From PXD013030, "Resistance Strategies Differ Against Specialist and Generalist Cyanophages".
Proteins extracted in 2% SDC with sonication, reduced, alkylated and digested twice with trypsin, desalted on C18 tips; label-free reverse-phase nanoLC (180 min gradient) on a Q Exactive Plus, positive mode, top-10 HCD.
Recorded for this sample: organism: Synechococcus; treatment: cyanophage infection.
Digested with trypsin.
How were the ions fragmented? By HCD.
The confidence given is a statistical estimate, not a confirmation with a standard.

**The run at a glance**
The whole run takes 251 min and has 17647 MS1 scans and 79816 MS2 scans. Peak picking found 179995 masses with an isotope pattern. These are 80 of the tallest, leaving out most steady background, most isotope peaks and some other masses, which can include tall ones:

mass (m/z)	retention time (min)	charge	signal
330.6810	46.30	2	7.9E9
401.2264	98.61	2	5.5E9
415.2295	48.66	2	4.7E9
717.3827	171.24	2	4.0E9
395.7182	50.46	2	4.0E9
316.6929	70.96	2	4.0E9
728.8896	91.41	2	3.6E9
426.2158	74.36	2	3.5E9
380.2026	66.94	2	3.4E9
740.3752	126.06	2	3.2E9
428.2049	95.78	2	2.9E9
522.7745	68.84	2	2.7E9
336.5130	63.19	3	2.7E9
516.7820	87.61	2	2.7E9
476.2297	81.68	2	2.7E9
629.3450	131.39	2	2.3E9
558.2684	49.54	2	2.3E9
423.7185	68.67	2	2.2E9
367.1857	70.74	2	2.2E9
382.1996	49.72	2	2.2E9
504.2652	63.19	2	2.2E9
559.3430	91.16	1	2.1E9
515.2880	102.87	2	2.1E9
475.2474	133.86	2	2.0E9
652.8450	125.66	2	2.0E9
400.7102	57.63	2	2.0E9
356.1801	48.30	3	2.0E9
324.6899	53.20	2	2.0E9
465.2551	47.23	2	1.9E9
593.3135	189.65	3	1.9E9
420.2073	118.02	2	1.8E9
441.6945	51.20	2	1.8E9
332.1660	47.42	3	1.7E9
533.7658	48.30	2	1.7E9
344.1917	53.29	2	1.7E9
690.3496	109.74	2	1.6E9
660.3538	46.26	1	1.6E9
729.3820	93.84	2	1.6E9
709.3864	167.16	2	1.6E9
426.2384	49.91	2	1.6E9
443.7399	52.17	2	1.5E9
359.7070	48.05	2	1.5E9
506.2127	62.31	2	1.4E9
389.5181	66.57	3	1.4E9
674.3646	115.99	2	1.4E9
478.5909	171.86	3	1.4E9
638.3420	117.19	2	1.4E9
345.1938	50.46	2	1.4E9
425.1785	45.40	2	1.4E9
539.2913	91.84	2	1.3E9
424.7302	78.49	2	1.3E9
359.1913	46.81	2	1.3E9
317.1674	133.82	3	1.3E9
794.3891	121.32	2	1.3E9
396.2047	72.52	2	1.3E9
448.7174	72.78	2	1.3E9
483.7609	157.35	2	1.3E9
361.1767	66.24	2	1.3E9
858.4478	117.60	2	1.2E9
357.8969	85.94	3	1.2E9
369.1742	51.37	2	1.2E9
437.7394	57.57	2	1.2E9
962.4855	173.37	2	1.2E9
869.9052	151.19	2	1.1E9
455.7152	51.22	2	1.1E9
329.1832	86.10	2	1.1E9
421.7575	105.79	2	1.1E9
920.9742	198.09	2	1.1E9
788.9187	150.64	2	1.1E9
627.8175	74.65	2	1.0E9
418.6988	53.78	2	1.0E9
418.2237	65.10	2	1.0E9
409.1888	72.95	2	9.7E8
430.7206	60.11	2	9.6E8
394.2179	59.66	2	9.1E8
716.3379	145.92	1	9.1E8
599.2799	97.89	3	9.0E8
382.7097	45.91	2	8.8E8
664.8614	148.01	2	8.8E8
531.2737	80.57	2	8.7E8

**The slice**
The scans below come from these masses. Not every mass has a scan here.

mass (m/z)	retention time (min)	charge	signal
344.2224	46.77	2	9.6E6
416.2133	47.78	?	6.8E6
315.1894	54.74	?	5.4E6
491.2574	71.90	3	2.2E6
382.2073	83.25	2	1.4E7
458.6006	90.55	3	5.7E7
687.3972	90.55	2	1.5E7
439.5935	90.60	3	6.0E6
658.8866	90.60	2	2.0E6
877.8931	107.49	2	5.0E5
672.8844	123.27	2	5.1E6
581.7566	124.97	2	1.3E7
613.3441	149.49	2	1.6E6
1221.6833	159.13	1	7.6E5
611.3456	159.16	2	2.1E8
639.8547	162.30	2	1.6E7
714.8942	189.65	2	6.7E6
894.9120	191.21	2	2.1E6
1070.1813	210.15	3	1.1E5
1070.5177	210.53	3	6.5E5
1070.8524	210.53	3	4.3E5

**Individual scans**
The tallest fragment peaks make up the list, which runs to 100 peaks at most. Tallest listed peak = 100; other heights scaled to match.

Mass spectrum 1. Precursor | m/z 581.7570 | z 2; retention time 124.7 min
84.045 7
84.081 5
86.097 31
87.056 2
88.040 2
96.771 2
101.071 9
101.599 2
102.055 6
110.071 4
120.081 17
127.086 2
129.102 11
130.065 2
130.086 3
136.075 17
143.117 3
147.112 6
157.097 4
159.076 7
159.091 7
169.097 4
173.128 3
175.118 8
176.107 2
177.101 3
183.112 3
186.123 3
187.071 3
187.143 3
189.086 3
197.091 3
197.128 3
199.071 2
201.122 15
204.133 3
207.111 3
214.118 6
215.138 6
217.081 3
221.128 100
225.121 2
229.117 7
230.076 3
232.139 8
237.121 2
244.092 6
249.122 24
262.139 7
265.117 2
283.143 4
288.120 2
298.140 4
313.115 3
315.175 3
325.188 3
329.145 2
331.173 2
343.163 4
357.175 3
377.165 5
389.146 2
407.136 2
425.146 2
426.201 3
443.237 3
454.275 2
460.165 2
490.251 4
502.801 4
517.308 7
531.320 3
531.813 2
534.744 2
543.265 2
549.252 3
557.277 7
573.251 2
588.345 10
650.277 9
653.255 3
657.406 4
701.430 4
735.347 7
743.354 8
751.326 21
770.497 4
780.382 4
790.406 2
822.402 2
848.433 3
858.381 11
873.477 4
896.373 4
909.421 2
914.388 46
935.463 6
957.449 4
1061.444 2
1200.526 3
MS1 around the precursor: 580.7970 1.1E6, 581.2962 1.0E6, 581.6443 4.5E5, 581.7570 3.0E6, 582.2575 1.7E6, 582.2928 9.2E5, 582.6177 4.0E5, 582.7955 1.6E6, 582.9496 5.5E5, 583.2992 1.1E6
Peak labels:
147.112 → y1 +K
262.139 → y2 +D
377.165 → y3 +D
490.251 → y4 +L
650.277 → y5 +C(cam)
751.326 → y6 +T
914.388 → y7 +Y
249.122 → b2 +TF
129.102 → y1-H2O
130.086 → y1-NH3
896.373 → y7-H2O
221.128 → a2
201.122 → int. LD-CO
229.117 → int. LD
237.121 → int. YT-CO
265.117 → int. YT
389.146 → int. C(cam)LD
407.136 → int. YTC(cam)-H2O
425.146 → int. YTC(cam)
84.081 → imm K-NH3
86.097 → imm L/I
88.040 → imm D
120.081 → imm F
136.075 → imm Y
Candidate: TFYTC(cam)LDDK (almost certain)

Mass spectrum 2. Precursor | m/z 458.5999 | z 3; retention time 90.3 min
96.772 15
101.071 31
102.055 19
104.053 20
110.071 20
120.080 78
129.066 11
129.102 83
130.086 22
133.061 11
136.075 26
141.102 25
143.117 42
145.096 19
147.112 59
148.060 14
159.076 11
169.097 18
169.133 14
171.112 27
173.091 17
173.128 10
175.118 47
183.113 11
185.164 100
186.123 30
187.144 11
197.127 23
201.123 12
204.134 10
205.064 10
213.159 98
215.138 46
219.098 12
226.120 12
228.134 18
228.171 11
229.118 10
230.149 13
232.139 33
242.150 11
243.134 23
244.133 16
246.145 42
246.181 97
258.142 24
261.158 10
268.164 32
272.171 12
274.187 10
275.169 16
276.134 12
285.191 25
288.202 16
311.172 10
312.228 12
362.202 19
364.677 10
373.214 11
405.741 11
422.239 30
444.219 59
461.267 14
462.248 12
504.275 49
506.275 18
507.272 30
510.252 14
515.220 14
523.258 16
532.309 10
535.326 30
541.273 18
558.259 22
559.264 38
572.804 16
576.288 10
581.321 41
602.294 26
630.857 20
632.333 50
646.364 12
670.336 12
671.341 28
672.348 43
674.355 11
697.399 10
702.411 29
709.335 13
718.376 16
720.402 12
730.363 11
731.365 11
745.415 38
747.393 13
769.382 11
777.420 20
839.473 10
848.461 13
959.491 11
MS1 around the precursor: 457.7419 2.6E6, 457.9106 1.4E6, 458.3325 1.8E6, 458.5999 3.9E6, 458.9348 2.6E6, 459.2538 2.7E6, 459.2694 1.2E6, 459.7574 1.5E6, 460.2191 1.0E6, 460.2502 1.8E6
Peak labels:
147.112 → y1 +K
275.169 → y2 +Q
422.239 → y3 +F
535.326 → y4 +L
268.164 → y4^2+
720.402 → y6 +GQ
777.420 → y7 +G
848.461 → y8 +A
581.321 → y10^2+ +K(cam)Q
630.857 → y11^2+ +V
213.159 → b2 +IV
839.473 → b8
129.102 → y1-H2O
130.086 → y1-NH3
258.142 → y2-NH3
646.364 → y5-NH3
959.491 → y9-NH3
572.804 → y10-NH3^2+
185.164 → a2
101.071 → imm Q
120.080 → imm F
Candidate: IVK(cam)QAGGQLFQK (more likely than not)

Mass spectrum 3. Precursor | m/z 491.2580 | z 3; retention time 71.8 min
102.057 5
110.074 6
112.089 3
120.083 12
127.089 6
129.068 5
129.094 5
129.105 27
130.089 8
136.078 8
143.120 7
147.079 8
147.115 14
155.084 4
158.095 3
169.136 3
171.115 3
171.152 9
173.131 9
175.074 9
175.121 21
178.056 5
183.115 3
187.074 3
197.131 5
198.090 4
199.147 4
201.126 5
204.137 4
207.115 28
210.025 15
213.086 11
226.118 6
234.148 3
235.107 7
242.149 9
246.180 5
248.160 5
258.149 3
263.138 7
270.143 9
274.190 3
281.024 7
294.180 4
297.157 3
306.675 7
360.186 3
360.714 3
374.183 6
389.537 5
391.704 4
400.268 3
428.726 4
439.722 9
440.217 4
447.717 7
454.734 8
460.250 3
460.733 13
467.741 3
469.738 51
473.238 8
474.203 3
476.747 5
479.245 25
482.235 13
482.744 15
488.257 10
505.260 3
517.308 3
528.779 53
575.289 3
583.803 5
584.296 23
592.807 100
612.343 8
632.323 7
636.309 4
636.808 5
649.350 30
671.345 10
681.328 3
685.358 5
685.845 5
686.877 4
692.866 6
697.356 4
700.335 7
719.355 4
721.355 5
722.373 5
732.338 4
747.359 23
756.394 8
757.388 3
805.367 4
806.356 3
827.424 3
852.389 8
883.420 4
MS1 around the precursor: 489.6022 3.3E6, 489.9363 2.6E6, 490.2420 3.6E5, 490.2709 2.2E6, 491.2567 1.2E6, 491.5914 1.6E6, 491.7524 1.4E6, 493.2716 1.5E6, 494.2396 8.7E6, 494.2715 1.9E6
Peak labels:
488.257 → y4
700.335 → y6 +PD
428.726 → y7^2+ +R
479.245 → y8^2+ +T
528.779 → y9^2+ +V
592.807 → y10^2+ +Q
649.350 → y11^2+ +I
692.866 → y12^2+ +S
583.803 → y10-H2O^2+
584.296 → y10-NH3^2+
270.143 → b3-H2O
Candidate: SSIQVTRPDGQQR (almost certain)

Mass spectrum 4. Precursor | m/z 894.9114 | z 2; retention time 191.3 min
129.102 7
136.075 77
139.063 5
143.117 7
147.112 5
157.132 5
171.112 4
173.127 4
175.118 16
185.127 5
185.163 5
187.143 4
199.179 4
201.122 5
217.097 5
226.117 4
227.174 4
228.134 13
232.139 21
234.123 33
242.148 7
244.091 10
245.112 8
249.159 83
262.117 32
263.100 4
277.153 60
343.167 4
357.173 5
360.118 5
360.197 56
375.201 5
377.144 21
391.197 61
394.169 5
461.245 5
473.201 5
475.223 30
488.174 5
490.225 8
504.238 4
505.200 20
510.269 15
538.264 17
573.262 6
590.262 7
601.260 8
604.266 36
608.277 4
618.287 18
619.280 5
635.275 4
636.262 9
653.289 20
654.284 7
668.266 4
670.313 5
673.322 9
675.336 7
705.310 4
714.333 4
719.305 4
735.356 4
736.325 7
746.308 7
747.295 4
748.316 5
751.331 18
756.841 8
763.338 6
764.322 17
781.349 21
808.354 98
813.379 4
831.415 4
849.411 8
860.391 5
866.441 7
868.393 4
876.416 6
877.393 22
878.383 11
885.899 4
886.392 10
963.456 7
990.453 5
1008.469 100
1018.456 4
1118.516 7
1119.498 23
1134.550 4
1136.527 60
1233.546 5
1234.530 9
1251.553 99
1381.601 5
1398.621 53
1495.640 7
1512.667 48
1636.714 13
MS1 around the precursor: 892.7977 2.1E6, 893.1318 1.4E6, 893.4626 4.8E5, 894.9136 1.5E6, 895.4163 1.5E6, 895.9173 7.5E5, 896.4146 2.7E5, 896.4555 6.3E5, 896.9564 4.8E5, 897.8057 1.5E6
Peak labels:
175.118 → y1 +R
232.139 → y2 +G
360.197 → y3 +Q
475.223 → y4 +D
604.266 → y5 +E
751.331 → y6 +F
808.354 → y7 +G
1008.469 → y9 +IS
1136.527 → y10 +Q
1251.553 → y11 +D
1398.621 → y12 +F
1512.667 → y13 +N
756.841 → y13^2+
813.379 → y14^2+ +L
277.153 → b2 +YL
391.197 → b3 +N
538.264 → b4 +F
653.289 → b5 +D
781.349 → b6 +Q
343.167 → y3-NH3
990.453 → y9-H2O
1118.516 → y10-H2O
1119.498 → y10-NH3
1233.546 → y11-H2O
1234.530 → y11-NH3
1381.601 → y12-NH3
1495.640 → y13-NH3
748.316 → y13-NH3^2+
635.275 → b5-H2O
636.262 → b5-NH3
763.338 → b6-H2O
764.322 → b6-NH3
876.416 → b7-H2O
963.456 → b8-H2O
249.159 → a2
510.269 → a4
885.899 → precursor-H2O^2+
886.392 → precursor-NH3^2+
173.127 → int. IS-CO
201.122 → int. IS
228.134 → int. LN
234.123 → int. NF-CO
242.148 → int. QI
244.091 → int. DQ
262.117 → int. NF
263.100 → int. FD
357.173 → int. DQI
375.201 → int. LNF
377.144 → int. NFD
490.225 → int. LNFD
505.200 → int. NFDQ
136.075 → imm Y
Candidate: YLNFDQISGFEDQGR (almost certain)

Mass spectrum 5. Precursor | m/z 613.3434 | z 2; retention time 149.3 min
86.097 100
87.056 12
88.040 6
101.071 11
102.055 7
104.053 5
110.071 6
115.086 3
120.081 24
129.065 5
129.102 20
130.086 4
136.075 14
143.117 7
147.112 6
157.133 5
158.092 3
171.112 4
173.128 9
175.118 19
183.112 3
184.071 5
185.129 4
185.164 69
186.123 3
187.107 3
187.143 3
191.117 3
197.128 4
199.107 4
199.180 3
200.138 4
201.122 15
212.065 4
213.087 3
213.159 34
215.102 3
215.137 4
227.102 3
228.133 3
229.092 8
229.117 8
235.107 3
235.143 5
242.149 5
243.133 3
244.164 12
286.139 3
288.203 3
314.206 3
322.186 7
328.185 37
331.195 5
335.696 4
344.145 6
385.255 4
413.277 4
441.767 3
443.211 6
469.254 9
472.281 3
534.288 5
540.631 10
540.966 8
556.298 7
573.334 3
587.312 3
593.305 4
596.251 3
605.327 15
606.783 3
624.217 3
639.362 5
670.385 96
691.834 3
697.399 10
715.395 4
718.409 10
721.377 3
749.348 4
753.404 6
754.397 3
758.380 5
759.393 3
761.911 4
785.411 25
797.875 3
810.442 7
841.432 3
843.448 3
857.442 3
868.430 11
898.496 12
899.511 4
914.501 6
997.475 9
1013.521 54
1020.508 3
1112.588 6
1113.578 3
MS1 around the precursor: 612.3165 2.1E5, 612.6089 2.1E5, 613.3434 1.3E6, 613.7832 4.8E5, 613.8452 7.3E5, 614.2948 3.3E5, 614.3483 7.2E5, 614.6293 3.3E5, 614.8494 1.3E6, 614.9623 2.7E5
Peak labels:
175.118 → y1 +R
288.203 → y2 +L
385.255 → y3 +P
472.281 → y4 +S
573.334 → y5 +T
670.385 → y6 +P
335.696 → y6^2+
785.411 → y7 +D
898.496 → y8 +L
1013.521 → y9 +D
1112.588 → y10 +V
213.159 → b2 +IV
328.185 → b3 +D
556.298 → b5 +LD
754.397 → b7 +PT
841.432 → b8 +S
158.092 → y1-NH3
185.164 → a2
171.112 → int. PT-CO
187.107 → int. VD-CO
199.107 → int. PT
201.122 → int. DL-CO
213.087 → int. DP
215.102 → int. VD
229.117 → int. DL
286.139 → int. PTS
344.145 → int. DLD
443.211 → int. VDLD
86.097 → imm L/I
88.040 → imm D
Candidate: IVDLDPTSPLR (almost certain)

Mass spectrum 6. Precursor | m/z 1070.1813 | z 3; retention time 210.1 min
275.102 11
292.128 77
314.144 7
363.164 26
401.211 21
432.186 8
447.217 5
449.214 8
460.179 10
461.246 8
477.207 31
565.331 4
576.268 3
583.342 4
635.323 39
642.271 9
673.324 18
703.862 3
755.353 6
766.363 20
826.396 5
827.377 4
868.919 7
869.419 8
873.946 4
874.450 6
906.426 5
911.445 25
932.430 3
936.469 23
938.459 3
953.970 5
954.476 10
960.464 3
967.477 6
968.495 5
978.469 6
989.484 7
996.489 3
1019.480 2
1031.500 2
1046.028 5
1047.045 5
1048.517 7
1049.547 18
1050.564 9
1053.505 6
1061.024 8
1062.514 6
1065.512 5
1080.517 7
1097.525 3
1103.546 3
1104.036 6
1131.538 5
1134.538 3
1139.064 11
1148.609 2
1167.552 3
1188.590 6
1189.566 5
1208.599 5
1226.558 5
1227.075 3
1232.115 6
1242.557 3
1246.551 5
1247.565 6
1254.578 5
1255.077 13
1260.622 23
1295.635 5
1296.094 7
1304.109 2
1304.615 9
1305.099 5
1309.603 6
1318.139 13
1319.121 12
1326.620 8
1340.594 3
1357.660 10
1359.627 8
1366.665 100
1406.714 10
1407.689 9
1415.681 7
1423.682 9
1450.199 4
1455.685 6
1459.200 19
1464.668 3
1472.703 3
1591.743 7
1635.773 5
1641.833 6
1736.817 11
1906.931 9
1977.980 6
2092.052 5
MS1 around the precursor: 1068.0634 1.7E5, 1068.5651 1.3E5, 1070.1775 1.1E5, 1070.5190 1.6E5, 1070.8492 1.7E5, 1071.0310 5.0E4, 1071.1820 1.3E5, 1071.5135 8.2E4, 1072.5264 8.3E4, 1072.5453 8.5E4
Peak labels:
401.211 → y3 +PER
635.323 → y5 +PH
766.363 → y6 +M
936.469 → y8 +GL
1049.547 → y9 +L
1148.609 → y10 +V
1406.714 → y13 +SGN
703.862 → y13^2+
1635.773 → y15 +ND
1736.817 → y16 +T
868.919 → y16^2+
1906.931 → y18 +GI
953.970 → y18^2+
1977.980 → y19 +A
989.484 → y19^2+
1046.028 → y20^2+ +I
1103.546 → y21^2+ +D
1139.064 → y22^2+ +A
1188.590 → y23^2+ +V
1232.115 → y24^2+ +S
1260.622 → y25^2+ +G
1318.139 → y26^2+ +N(deam)
1366.665 → y27^2+ +P
1423.682 → y28^2+ +N
1459.200 → y29^2+ +A
292.128 → b2 +YQ
363.164 → b3 +A
477.207 → b4 +N
1359.627 → b14
1472.703 → b15 +I
1357.660 → y27-H2O^2+
1450.199 → y29-H2O^2+
275.102 → b2-NH3
460.179 → b4-NH3
1455.685 → b15-NH3
449.214 → a4
314.144 → int. QAN
869.419 → y16^2+ M+1
954.476 → y18^2+ M+1
Candidate: YQANPN(deam)GSVADIAGITNDSGNVLGLMPHPER (almost certain)

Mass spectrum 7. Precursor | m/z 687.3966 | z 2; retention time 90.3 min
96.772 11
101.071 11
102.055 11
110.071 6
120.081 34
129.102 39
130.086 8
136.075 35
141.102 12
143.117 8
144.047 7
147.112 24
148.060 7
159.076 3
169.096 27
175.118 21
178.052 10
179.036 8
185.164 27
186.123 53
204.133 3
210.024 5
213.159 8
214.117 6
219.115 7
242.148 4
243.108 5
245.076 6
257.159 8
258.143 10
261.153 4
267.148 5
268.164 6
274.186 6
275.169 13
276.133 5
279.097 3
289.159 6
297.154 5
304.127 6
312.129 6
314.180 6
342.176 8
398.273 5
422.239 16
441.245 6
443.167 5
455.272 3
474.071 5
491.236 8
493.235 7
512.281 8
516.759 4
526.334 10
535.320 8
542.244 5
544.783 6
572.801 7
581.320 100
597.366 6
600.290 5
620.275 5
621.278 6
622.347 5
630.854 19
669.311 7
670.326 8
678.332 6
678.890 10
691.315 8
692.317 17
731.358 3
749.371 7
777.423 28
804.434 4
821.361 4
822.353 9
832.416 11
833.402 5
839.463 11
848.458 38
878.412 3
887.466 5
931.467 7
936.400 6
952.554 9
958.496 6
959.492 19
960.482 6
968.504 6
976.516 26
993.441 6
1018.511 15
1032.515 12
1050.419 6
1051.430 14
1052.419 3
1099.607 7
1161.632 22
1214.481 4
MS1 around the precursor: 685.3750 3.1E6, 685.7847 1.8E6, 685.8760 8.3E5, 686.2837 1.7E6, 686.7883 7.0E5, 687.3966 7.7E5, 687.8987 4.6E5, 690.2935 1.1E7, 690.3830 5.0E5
Peak labels:
147.112 → y1 +K
275.169 → y2 +Q
422.239 → y3 +F
535.320 → y4 +L
777.423 → y7 +GGQ
848.458 → y8 +A
976.516 → y9 +Q
1161.632 → y10 +K(cam)
581.320 → y10^2+
630.854 → y11^2+ +V
213.159 → b2 +IV
398.273 → b3 +K(cam)
526.334 → b4 +Q
597.366 → b5 +A
839.463 → b8 +GGQ
952.554 → b9 +L
129.102 → y1-H2O
130.086 → y1-NH3
257.159 → y2-H2O
258.143 → y2-NH3
959.492 → y9-NH3
572.801 → y10-NH3^2+
622.347 → y11-NH3^2+
185.164 → a2
242.148 → int. QL
243.108 → int. GGQ
276.133 → int. FQ
314.180 → int. K(cam)Q
101.071 → imm Q
120.081 → imm F
Candidate: IVK(cam)QAGGQLFQK (highly likely)

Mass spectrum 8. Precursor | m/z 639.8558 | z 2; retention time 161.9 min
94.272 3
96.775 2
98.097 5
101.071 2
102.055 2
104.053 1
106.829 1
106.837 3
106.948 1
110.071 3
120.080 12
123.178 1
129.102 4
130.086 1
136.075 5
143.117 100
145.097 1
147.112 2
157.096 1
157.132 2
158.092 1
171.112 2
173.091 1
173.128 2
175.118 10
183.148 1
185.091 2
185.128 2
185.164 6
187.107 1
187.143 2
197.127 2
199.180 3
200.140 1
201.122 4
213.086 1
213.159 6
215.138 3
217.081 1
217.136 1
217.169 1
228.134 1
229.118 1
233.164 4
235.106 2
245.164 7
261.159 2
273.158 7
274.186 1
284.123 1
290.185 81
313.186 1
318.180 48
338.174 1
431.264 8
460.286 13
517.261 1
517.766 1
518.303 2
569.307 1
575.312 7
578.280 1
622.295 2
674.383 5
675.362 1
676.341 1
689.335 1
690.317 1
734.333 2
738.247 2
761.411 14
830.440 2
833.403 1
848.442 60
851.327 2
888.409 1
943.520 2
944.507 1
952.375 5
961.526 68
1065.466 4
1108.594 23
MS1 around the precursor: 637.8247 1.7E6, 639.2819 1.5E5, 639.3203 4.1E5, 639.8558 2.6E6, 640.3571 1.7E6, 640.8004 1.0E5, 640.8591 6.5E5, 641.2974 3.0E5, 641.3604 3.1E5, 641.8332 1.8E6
Peak labels:
175.118 → y1 +R
274.186 → y2 +V
460.286 → y4 +SV
575.312 → y5 +D
674.383 → y6 +V
761.411 → y7 +S
848.442 → y8 +S
961.526 → y9 +I
1108.594 → y10 +F
171.112 → b1 +(cam)-I
318.180 → b2 +F
431.264 → b3 +I
158.092 → y1-NH3
830.440 → y8-H2O
943.520 → y9-H2O
944.507 → y9-NH3
143.117 → a1
290.185 → a2
173.128 → int. IS-CO
187.107 → int. SV
201.122 → int. IS
233.164 → int. FI-CO
261.159 → int. FI
120.080 → imm F
Candidate: (cam)-IFISSVDSVVR (more likely than not)

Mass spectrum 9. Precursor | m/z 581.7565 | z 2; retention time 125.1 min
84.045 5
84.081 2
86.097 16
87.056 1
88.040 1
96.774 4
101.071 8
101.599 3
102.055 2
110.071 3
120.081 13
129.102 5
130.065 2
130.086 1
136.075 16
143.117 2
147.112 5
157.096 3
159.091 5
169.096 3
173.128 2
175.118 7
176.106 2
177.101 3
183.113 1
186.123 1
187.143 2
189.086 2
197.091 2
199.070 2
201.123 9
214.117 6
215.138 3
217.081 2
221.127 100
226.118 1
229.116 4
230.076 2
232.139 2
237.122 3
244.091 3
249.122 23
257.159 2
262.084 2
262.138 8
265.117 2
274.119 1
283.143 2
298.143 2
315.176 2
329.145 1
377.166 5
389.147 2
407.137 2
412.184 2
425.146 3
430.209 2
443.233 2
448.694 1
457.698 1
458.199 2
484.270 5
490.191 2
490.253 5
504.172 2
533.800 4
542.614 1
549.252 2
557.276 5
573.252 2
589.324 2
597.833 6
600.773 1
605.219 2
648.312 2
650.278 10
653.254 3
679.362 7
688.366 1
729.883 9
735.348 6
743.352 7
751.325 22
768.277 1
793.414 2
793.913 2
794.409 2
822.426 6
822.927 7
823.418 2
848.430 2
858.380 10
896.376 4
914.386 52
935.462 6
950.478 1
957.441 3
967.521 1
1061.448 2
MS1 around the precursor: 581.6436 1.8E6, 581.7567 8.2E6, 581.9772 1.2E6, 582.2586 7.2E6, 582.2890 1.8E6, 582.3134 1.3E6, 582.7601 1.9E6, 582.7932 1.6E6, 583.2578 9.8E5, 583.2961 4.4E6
The same precursor as scan 1 and at about the same time. Recurring here: scan 1's b2, y1, y2, y3, y4, y5, y6 and y7.
Peak labels:
147.112 → y1 +K
262.138 → y2 +D
377.166 → y3 +D
490.253 → y4 +L
650.278 → y5 +C(cam)
751.325 → y6 +T
914.386 → y7 +Y
457.698 → y7^2+
1061.448 → y8 +F
249.122 → b2 +TF
412.184 → b3 +Y
129.102 → y1-H2O
130.086 → y1-NH3
896.376 → y7-H2O
448.694 → y7-H2O^2+
221.127 → a2
201.123 → int. LD-CO
229.116 → int. LD
237.122 → int. YT-CO
262.084 → int. TC(cam)
265.117 → int. YT
274.119 → int. C(cam)L
389.147 → int. C(cam)LD
407.137 → int. YTC(cam)-H2O
425.146 → int. YTC(cam)
490.191 → int. TC(cam)LD
504.172 → int. C(cam)LDD
84.081 → imm K-NH3
86.097 → imm L/I
88.040 → imm D
120.081 → imm F
136.075 → imm Y
Candidate: TFYTC(cam)LDDK (almost certain)

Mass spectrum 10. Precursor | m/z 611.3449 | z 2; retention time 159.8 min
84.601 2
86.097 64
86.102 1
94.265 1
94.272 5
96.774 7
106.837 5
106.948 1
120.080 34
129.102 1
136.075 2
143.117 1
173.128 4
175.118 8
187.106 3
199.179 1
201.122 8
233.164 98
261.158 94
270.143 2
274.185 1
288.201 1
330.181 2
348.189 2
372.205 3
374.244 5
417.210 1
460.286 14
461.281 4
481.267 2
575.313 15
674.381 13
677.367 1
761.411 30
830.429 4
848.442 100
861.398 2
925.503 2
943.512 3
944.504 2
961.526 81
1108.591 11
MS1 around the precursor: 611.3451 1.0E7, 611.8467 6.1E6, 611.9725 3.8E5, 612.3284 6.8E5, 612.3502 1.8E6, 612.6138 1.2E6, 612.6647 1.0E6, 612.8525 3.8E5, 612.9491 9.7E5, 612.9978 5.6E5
Peak labels:
175.118 → y1 +R
274.185 → y2 +V
460.286 → y4 +SV
575.313 → y5 +D
674.381 → y6 +V
761.411 → y7 +S
848.442 → y8 +S
961.526 → y9 +I
481.267 → y9^2+
1108.591 → y10 +F
261.158 → b2 +IF
374.244 → b3 +I
372.205 → y7-H2O^2+
830.429 → y8-H2O
943.512 → y9-H2O
944.504 → y9-NH3
233.164 → a2
173.128 → int. IS-CO
187.106 → int. SV
201.122 → int. IS
330.181 → int. FIS-H2O
348.189 → int. FIS
86.097 → imm L/I
120.080 → imm F
Candidate: IFISSVDSVVR (almost certain)

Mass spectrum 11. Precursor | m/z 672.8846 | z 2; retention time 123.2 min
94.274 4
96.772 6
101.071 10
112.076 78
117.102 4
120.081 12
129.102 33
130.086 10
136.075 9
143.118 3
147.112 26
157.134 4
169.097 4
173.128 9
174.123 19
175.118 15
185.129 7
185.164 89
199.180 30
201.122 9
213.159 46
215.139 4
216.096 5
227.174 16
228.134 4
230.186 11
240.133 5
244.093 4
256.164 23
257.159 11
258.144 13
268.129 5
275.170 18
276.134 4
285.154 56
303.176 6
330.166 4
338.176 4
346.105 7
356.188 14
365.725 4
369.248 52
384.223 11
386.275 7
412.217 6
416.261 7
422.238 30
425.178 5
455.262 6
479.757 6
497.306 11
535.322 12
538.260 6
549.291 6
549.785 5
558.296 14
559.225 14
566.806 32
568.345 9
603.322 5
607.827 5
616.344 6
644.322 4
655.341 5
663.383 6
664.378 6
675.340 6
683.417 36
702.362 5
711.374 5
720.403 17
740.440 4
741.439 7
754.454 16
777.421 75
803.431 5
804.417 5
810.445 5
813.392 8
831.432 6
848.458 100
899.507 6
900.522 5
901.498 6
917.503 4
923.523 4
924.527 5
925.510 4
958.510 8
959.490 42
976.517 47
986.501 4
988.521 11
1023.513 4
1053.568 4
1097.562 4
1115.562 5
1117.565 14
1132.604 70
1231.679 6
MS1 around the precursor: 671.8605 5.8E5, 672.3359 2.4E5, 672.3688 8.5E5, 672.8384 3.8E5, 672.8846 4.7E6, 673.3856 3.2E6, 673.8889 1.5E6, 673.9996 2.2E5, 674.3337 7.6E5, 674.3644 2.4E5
Compared with scan 7, this peptide measures about 29.02 Da lighter. Recurring here: that scan's b2, y1, y2, y3, y4, y7, y8 and y9. Shifted by that mass: scan 7's b3 to 369.248, b4 to 497.306, b5 to 568.345, b8 to 810.445, b9 to 923.523.
Peak labels:
147.112 → y1 +K
275.170 → y2 +Q
422.238 → y3 +F
535.322 → y4 +L
663.383 → y5 +Q
720.403 → y6 +G
777.421 → y7 +G
848.458 → y8 +A
976.517 → y9 +Q
1132.604 → y10 +K(fo)
566.806 → y10^2+
1231.679 → y11 +V
616.344 → y11^2+
213.159 → b2 +IV
369.248 → b3 +K(fo)
497.306 → b4 +Q
568.345 → b5 +A
810.445 → b8 +GGQ
923.523 → b9 +L
129.102 → y1-H2O
130.086 → y1-NH3
257.159 → y2-H2O
258.144 → y2-NH3
831.432 → y8-NH3
959.490 → y9-NH3
558.296 → y10-NH3^2+
607.827 → y11-NH3^2+
1053.568 → b10-NH3
185.164 → a2
256.164 → int. VK(fo)
276.134 → int. FQ
285.154 → int. K(fo)Q
356.188 → int. K(fo)QA
384.223 → int. VK(fo)Q
455.262 → int. VK(fo)QA
101.071 → imm Q
120.081 → imm F
Candidate: IVK(fo)QAGGQLFQK (highly likely)

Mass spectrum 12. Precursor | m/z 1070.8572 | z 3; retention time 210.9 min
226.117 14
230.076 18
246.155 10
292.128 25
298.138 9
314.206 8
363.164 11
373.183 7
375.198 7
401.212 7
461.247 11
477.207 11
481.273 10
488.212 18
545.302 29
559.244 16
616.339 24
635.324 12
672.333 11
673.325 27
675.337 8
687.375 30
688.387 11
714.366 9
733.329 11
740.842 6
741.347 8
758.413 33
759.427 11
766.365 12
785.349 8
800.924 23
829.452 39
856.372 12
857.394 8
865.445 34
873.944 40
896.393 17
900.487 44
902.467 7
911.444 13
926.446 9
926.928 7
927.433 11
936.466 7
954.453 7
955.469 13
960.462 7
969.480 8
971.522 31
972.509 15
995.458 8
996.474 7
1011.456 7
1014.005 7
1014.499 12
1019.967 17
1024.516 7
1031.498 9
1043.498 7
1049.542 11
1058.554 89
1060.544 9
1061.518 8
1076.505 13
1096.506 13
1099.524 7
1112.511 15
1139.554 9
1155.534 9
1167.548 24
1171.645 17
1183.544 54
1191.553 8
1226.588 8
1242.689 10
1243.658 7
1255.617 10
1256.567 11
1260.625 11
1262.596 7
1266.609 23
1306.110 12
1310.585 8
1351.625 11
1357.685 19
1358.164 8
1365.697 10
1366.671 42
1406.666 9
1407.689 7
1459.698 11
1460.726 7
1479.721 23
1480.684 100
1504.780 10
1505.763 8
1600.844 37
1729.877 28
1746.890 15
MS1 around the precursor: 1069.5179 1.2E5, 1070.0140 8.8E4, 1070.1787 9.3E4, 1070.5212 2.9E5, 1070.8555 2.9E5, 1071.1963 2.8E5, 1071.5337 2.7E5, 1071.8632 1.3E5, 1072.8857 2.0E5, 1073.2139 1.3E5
Peak labels:
401.212 → y3 +PER
635.324 → y5 +PH
766.365 → y6 +M
936.466 → y8 +GL
1049.542 → y9 +L
1407.689 → y13
954.453 → y18^2+
1139.554 → y22^2+
1366.671 → y27^2+
292.128 → b2 +YQ
363.164 → b3 +A
477.207 → b4 +N
1358.164 → y27-NH3^2+
Candidate: YQANPNGSVADIAGITNDSGN(deam)VLGLMPHPER at M+2 (more likely than not); or YQANPNGSVADIAGITN(deam)DSGNVLGLMPHPER at M+2 (less likely)

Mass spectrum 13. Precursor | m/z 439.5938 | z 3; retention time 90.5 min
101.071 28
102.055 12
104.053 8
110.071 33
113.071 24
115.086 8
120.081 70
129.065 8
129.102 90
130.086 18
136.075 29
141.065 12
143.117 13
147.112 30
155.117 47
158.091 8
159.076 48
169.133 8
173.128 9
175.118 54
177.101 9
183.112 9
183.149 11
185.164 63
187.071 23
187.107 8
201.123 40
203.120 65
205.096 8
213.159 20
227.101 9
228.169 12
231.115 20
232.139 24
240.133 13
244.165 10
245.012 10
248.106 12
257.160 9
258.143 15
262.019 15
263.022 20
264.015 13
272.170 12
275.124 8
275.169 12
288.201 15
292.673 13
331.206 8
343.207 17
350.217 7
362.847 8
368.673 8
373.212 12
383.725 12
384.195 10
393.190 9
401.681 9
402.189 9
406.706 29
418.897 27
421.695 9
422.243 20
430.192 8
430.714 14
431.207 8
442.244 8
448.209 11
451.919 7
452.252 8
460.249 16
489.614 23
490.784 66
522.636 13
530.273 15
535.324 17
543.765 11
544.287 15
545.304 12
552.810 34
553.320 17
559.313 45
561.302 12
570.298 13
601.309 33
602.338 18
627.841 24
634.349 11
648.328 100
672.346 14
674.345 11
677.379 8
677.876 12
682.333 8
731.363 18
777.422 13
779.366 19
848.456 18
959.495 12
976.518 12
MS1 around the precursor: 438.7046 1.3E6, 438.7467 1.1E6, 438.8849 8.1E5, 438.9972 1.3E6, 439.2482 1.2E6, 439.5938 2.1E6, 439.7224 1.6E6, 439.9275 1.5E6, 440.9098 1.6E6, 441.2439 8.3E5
Relative to scan 7, this peptide measures about 57.02 Da lighter. Recurring here: scan 7's b2, y1, y2, y3, y4, y7, y8 and y9. Shifted by that mass, divided by the ion's charge: that scan's y10^2+ to 552.810, y11^2+ to 602.338.
Peak labels:
147.112 → y1 +K
275.169 → y2 +Q
422.243 → y3 +F
535.324 → y4 +L
777.422 → y7 +GGQ
848.456 → y8 +A
976.518 → y9 +Q
552.810 → y10^2+ +K
602.338 → y11^2+ +V
213.159 → b2 +IV
129.102 → y1-H2O
130.086 → y1-NH3
257.160 → y2-H2O
258.143 → y2-NH3
959.495 → y9-NH3
185.164 → a2
101.071 → imm Q
120.081 → imm F
Candidate: IVKQAGGQLFQK (almost certain)

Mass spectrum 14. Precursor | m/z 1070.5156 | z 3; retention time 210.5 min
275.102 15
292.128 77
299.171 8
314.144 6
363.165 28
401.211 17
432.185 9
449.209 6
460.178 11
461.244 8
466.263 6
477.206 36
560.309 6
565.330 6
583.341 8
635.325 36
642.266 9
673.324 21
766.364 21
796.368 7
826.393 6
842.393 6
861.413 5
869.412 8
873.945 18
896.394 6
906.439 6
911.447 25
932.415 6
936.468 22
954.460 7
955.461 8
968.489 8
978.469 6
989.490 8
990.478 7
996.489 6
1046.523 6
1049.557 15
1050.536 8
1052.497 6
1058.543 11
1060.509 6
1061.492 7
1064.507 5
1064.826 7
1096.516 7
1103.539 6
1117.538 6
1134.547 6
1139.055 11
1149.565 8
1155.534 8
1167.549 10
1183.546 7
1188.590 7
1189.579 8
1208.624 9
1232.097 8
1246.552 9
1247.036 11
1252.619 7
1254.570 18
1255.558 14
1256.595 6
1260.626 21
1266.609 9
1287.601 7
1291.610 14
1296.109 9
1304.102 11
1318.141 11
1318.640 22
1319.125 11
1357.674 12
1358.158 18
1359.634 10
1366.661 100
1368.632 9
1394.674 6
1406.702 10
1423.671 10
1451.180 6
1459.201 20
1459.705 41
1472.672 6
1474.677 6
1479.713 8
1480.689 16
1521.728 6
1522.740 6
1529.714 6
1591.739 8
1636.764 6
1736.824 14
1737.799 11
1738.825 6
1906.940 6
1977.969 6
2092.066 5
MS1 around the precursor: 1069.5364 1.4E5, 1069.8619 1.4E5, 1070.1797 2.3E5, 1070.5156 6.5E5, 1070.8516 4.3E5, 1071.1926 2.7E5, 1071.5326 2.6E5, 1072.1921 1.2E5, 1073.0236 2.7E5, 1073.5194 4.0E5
Peak labels:
401.211 → y3 +PER
635.325 → y5 +PH
766.364 → y6 +M
936.468 → y8 +GL
1049.557 → y9 +L
1406.702 → y13
1521.728 → y14 +D
1736.824 → y16 +TN
1906.940 → y18 +GI
1977.969 → y19 +A
989.490 → y19^2+
1103.539 → y21^2+ +DI
1139.055 → y22^2+ +A
1188.590 → y23^2+ +V
1232.097 → y24^2+ +S
1260.626 → y25^2+ +G
1318.141 → y26^2+ +N(deam)
1366.661 → y27^2+ +P
1423.671 → y28^2+ +N
1459.201 → y29^2+ +A
292.128 → b2 +YQ
363.165 → b3 +A
477.206 → b4 +N
932.415 → b9
1359.634 → b14
1472.672 → b15 +I
1357.674 → y27-H2O^2+
1358.158 → y27-NH3^2+
275.102 → b2-NH3
460.178 → b4-NH3
449.209 → a4
1064.507 → precursor-NH3^3+
314.144 → int. QAN
1318.640 → y26^2+ M+1
1459.705 → y29^2+ M+1
1522.740 → y14 M+1
Candidate: YQANPN(deam)GSVADIAGITNDSGNVLGLMPHPER at M+1 (highly likely)

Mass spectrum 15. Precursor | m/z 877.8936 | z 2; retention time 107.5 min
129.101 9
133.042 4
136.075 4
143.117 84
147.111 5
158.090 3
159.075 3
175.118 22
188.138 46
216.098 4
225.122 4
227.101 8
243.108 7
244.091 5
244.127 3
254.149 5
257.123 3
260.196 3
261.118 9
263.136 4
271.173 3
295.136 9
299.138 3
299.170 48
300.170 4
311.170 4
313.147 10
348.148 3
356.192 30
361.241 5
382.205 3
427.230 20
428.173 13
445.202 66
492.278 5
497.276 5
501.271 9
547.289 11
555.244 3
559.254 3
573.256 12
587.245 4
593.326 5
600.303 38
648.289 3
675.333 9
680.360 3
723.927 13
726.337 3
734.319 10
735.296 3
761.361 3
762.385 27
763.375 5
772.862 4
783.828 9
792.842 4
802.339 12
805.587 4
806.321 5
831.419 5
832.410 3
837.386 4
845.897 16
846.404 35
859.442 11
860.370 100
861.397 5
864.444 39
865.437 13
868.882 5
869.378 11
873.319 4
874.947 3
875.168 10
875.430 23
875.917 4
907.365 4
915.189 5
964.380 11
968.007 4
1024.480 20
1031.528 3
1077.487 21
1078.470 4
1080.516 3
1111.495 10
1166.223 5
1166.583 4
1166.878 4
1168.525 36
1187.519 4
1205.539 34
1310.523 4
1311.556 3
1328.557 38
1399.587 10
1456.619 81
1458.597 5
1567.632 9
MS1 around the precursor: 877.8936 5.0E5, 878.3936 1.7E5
Peak labels:
147.111 → y1 +K
260.196 → y2 +L
361.241 → y3 +T
492.278 → y4 +M
593.326 → y5 +T
680.360 → y6 +S
864.444 → y8 +PS
1024.480 → y9 +C(cam)
1111.495 → y10 +S
1168.525 → y11 +G
1328.557 → y12 +C(cam)
1399.587 → y13 +A
1456.619 → y14 +G
792.842 → y15^2+ +Q
299.170 → b2 +(cam)-LQ
356.192 → b3 +G
427.230 → b4 +A
129.101 → y1-H2O
1310.523 → y12-H2O
1311.556 → y12-NH3
1567.632 → y15-NH3
783.828 → y15-H2O^2+
873.319 → b8-H2O
143.117 → a1
271.173 → a2
868.882 → precursor-H2O^2+
869.378 → precursor-NH3^2+
257.123 → int. QGA
133.042 → imm C(cam)
Candidate: (cam)-LQGAC(cam)GSC(cam)PSSTMTLK (highly likely)

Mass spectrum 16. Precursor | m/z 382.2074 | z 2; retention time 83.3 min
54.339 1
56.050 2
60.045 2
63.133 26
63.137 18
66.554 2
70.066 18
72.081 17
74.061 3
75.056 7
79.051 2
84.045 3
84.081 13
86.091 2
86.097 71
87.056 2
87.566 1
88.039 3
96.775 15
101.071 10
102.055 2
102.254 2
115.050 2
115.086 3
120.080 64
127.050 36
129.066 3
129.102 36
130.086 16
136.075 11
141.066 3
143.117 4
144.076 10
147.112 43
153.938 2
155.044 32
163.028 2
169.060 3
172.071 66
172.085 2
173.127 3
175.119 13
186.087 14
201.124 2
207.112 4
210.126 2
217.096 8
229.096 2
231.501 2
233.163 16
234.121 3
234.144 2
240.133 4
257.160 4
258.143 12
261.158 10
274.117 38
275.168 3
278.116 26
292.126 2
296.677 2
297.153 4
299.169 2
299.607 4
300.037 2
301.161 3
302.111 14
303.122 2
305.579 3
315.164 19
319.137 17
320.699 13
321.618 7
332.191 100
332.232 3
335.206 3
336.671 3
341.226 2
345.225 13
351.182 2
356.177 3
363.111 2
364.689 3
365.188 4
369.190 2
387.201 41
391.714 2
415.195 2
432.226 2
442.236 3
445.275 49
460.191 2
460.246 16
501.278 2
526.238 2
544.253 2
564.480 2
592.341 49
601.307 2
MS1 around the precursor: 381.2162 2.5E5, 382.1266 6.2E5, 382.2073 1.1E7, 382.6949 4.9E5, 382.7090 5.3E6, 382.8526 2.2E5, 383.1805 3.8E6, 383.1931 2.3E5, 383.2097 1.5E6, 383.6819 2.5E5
Peak labels:
147.112 → y1 +K
275.168 → y2 +Q
332.191 → y3 +G
445.275 → y4 +L
592.341 → y5 +F
296.677 → y5^2+
172.071 → b2 +GN
319.137 → b3 +F
432.226 → b4 +L
129.102 → y1-H2O
130.086 → y1-NH3
257.160 → y2-H2O
258.143 → y2-NH3
315.164 → y3-NH3
155.044 → b2-NH3
302.111 → b3-NH3
415.195 → b4-NH3
144.076 → a2
186.087 → int. GQ
233.163 → int. FL-CO
261.158 → int. FL
299.169 → int. LGQ
84.045 → imm Q-NH3
84.081 → imm K-NH3
86.097 → imm L/I
87.056 → imm N
101.071 → imm Q
120.080 → imm F
Candidate: GNFLGQK (highly likely)

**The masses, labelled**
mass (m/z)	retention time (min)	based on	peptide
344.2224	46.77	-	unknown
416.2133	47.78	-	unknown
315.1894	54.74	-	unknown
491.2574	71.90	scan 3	SSIQVTRPDGQQR
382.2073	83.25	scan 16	GNFLGQK
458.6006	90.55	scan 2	IVK(cam)QAGGQLFQK (uncertain)
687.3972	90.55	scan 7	IVK(cam)QAGGQLFQK
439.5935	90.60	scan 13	IVKQAGGQLFQK
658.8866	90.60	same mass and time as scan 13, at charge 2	IVKQAGGQLFQK
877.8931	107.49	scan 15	(cam)-LQGAC(cam)GSC(cam)PSSTMTLK
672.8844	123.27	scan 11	IVK(fo)QAGGQLFQK
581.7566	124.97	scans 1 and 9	TFYTC(cam)LDDK
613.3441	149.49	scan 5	IVDLDPTSPLR
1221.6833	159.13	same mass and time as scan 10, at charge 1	IFISSVDSVVR
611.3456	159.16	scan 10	IFISSVDSVVR
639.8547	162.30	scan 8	(cam)-IFISSVDSVVR (uncertain)
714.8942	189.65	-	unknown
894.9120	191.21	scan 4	YLNFDQISGFEDQGR
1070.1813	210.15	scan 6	YQANPN(deam)GSVADIAGITNDSGNVLGLMPHPER
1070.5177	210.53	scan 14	YQANPN(deam)GSVADIAGITNDSGNVLGLMPHPER at M+1
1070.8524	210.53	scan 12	YQANPNGSVADIAGITNDSGN(deam)VLGLMPHPER at M+2 (uncertain)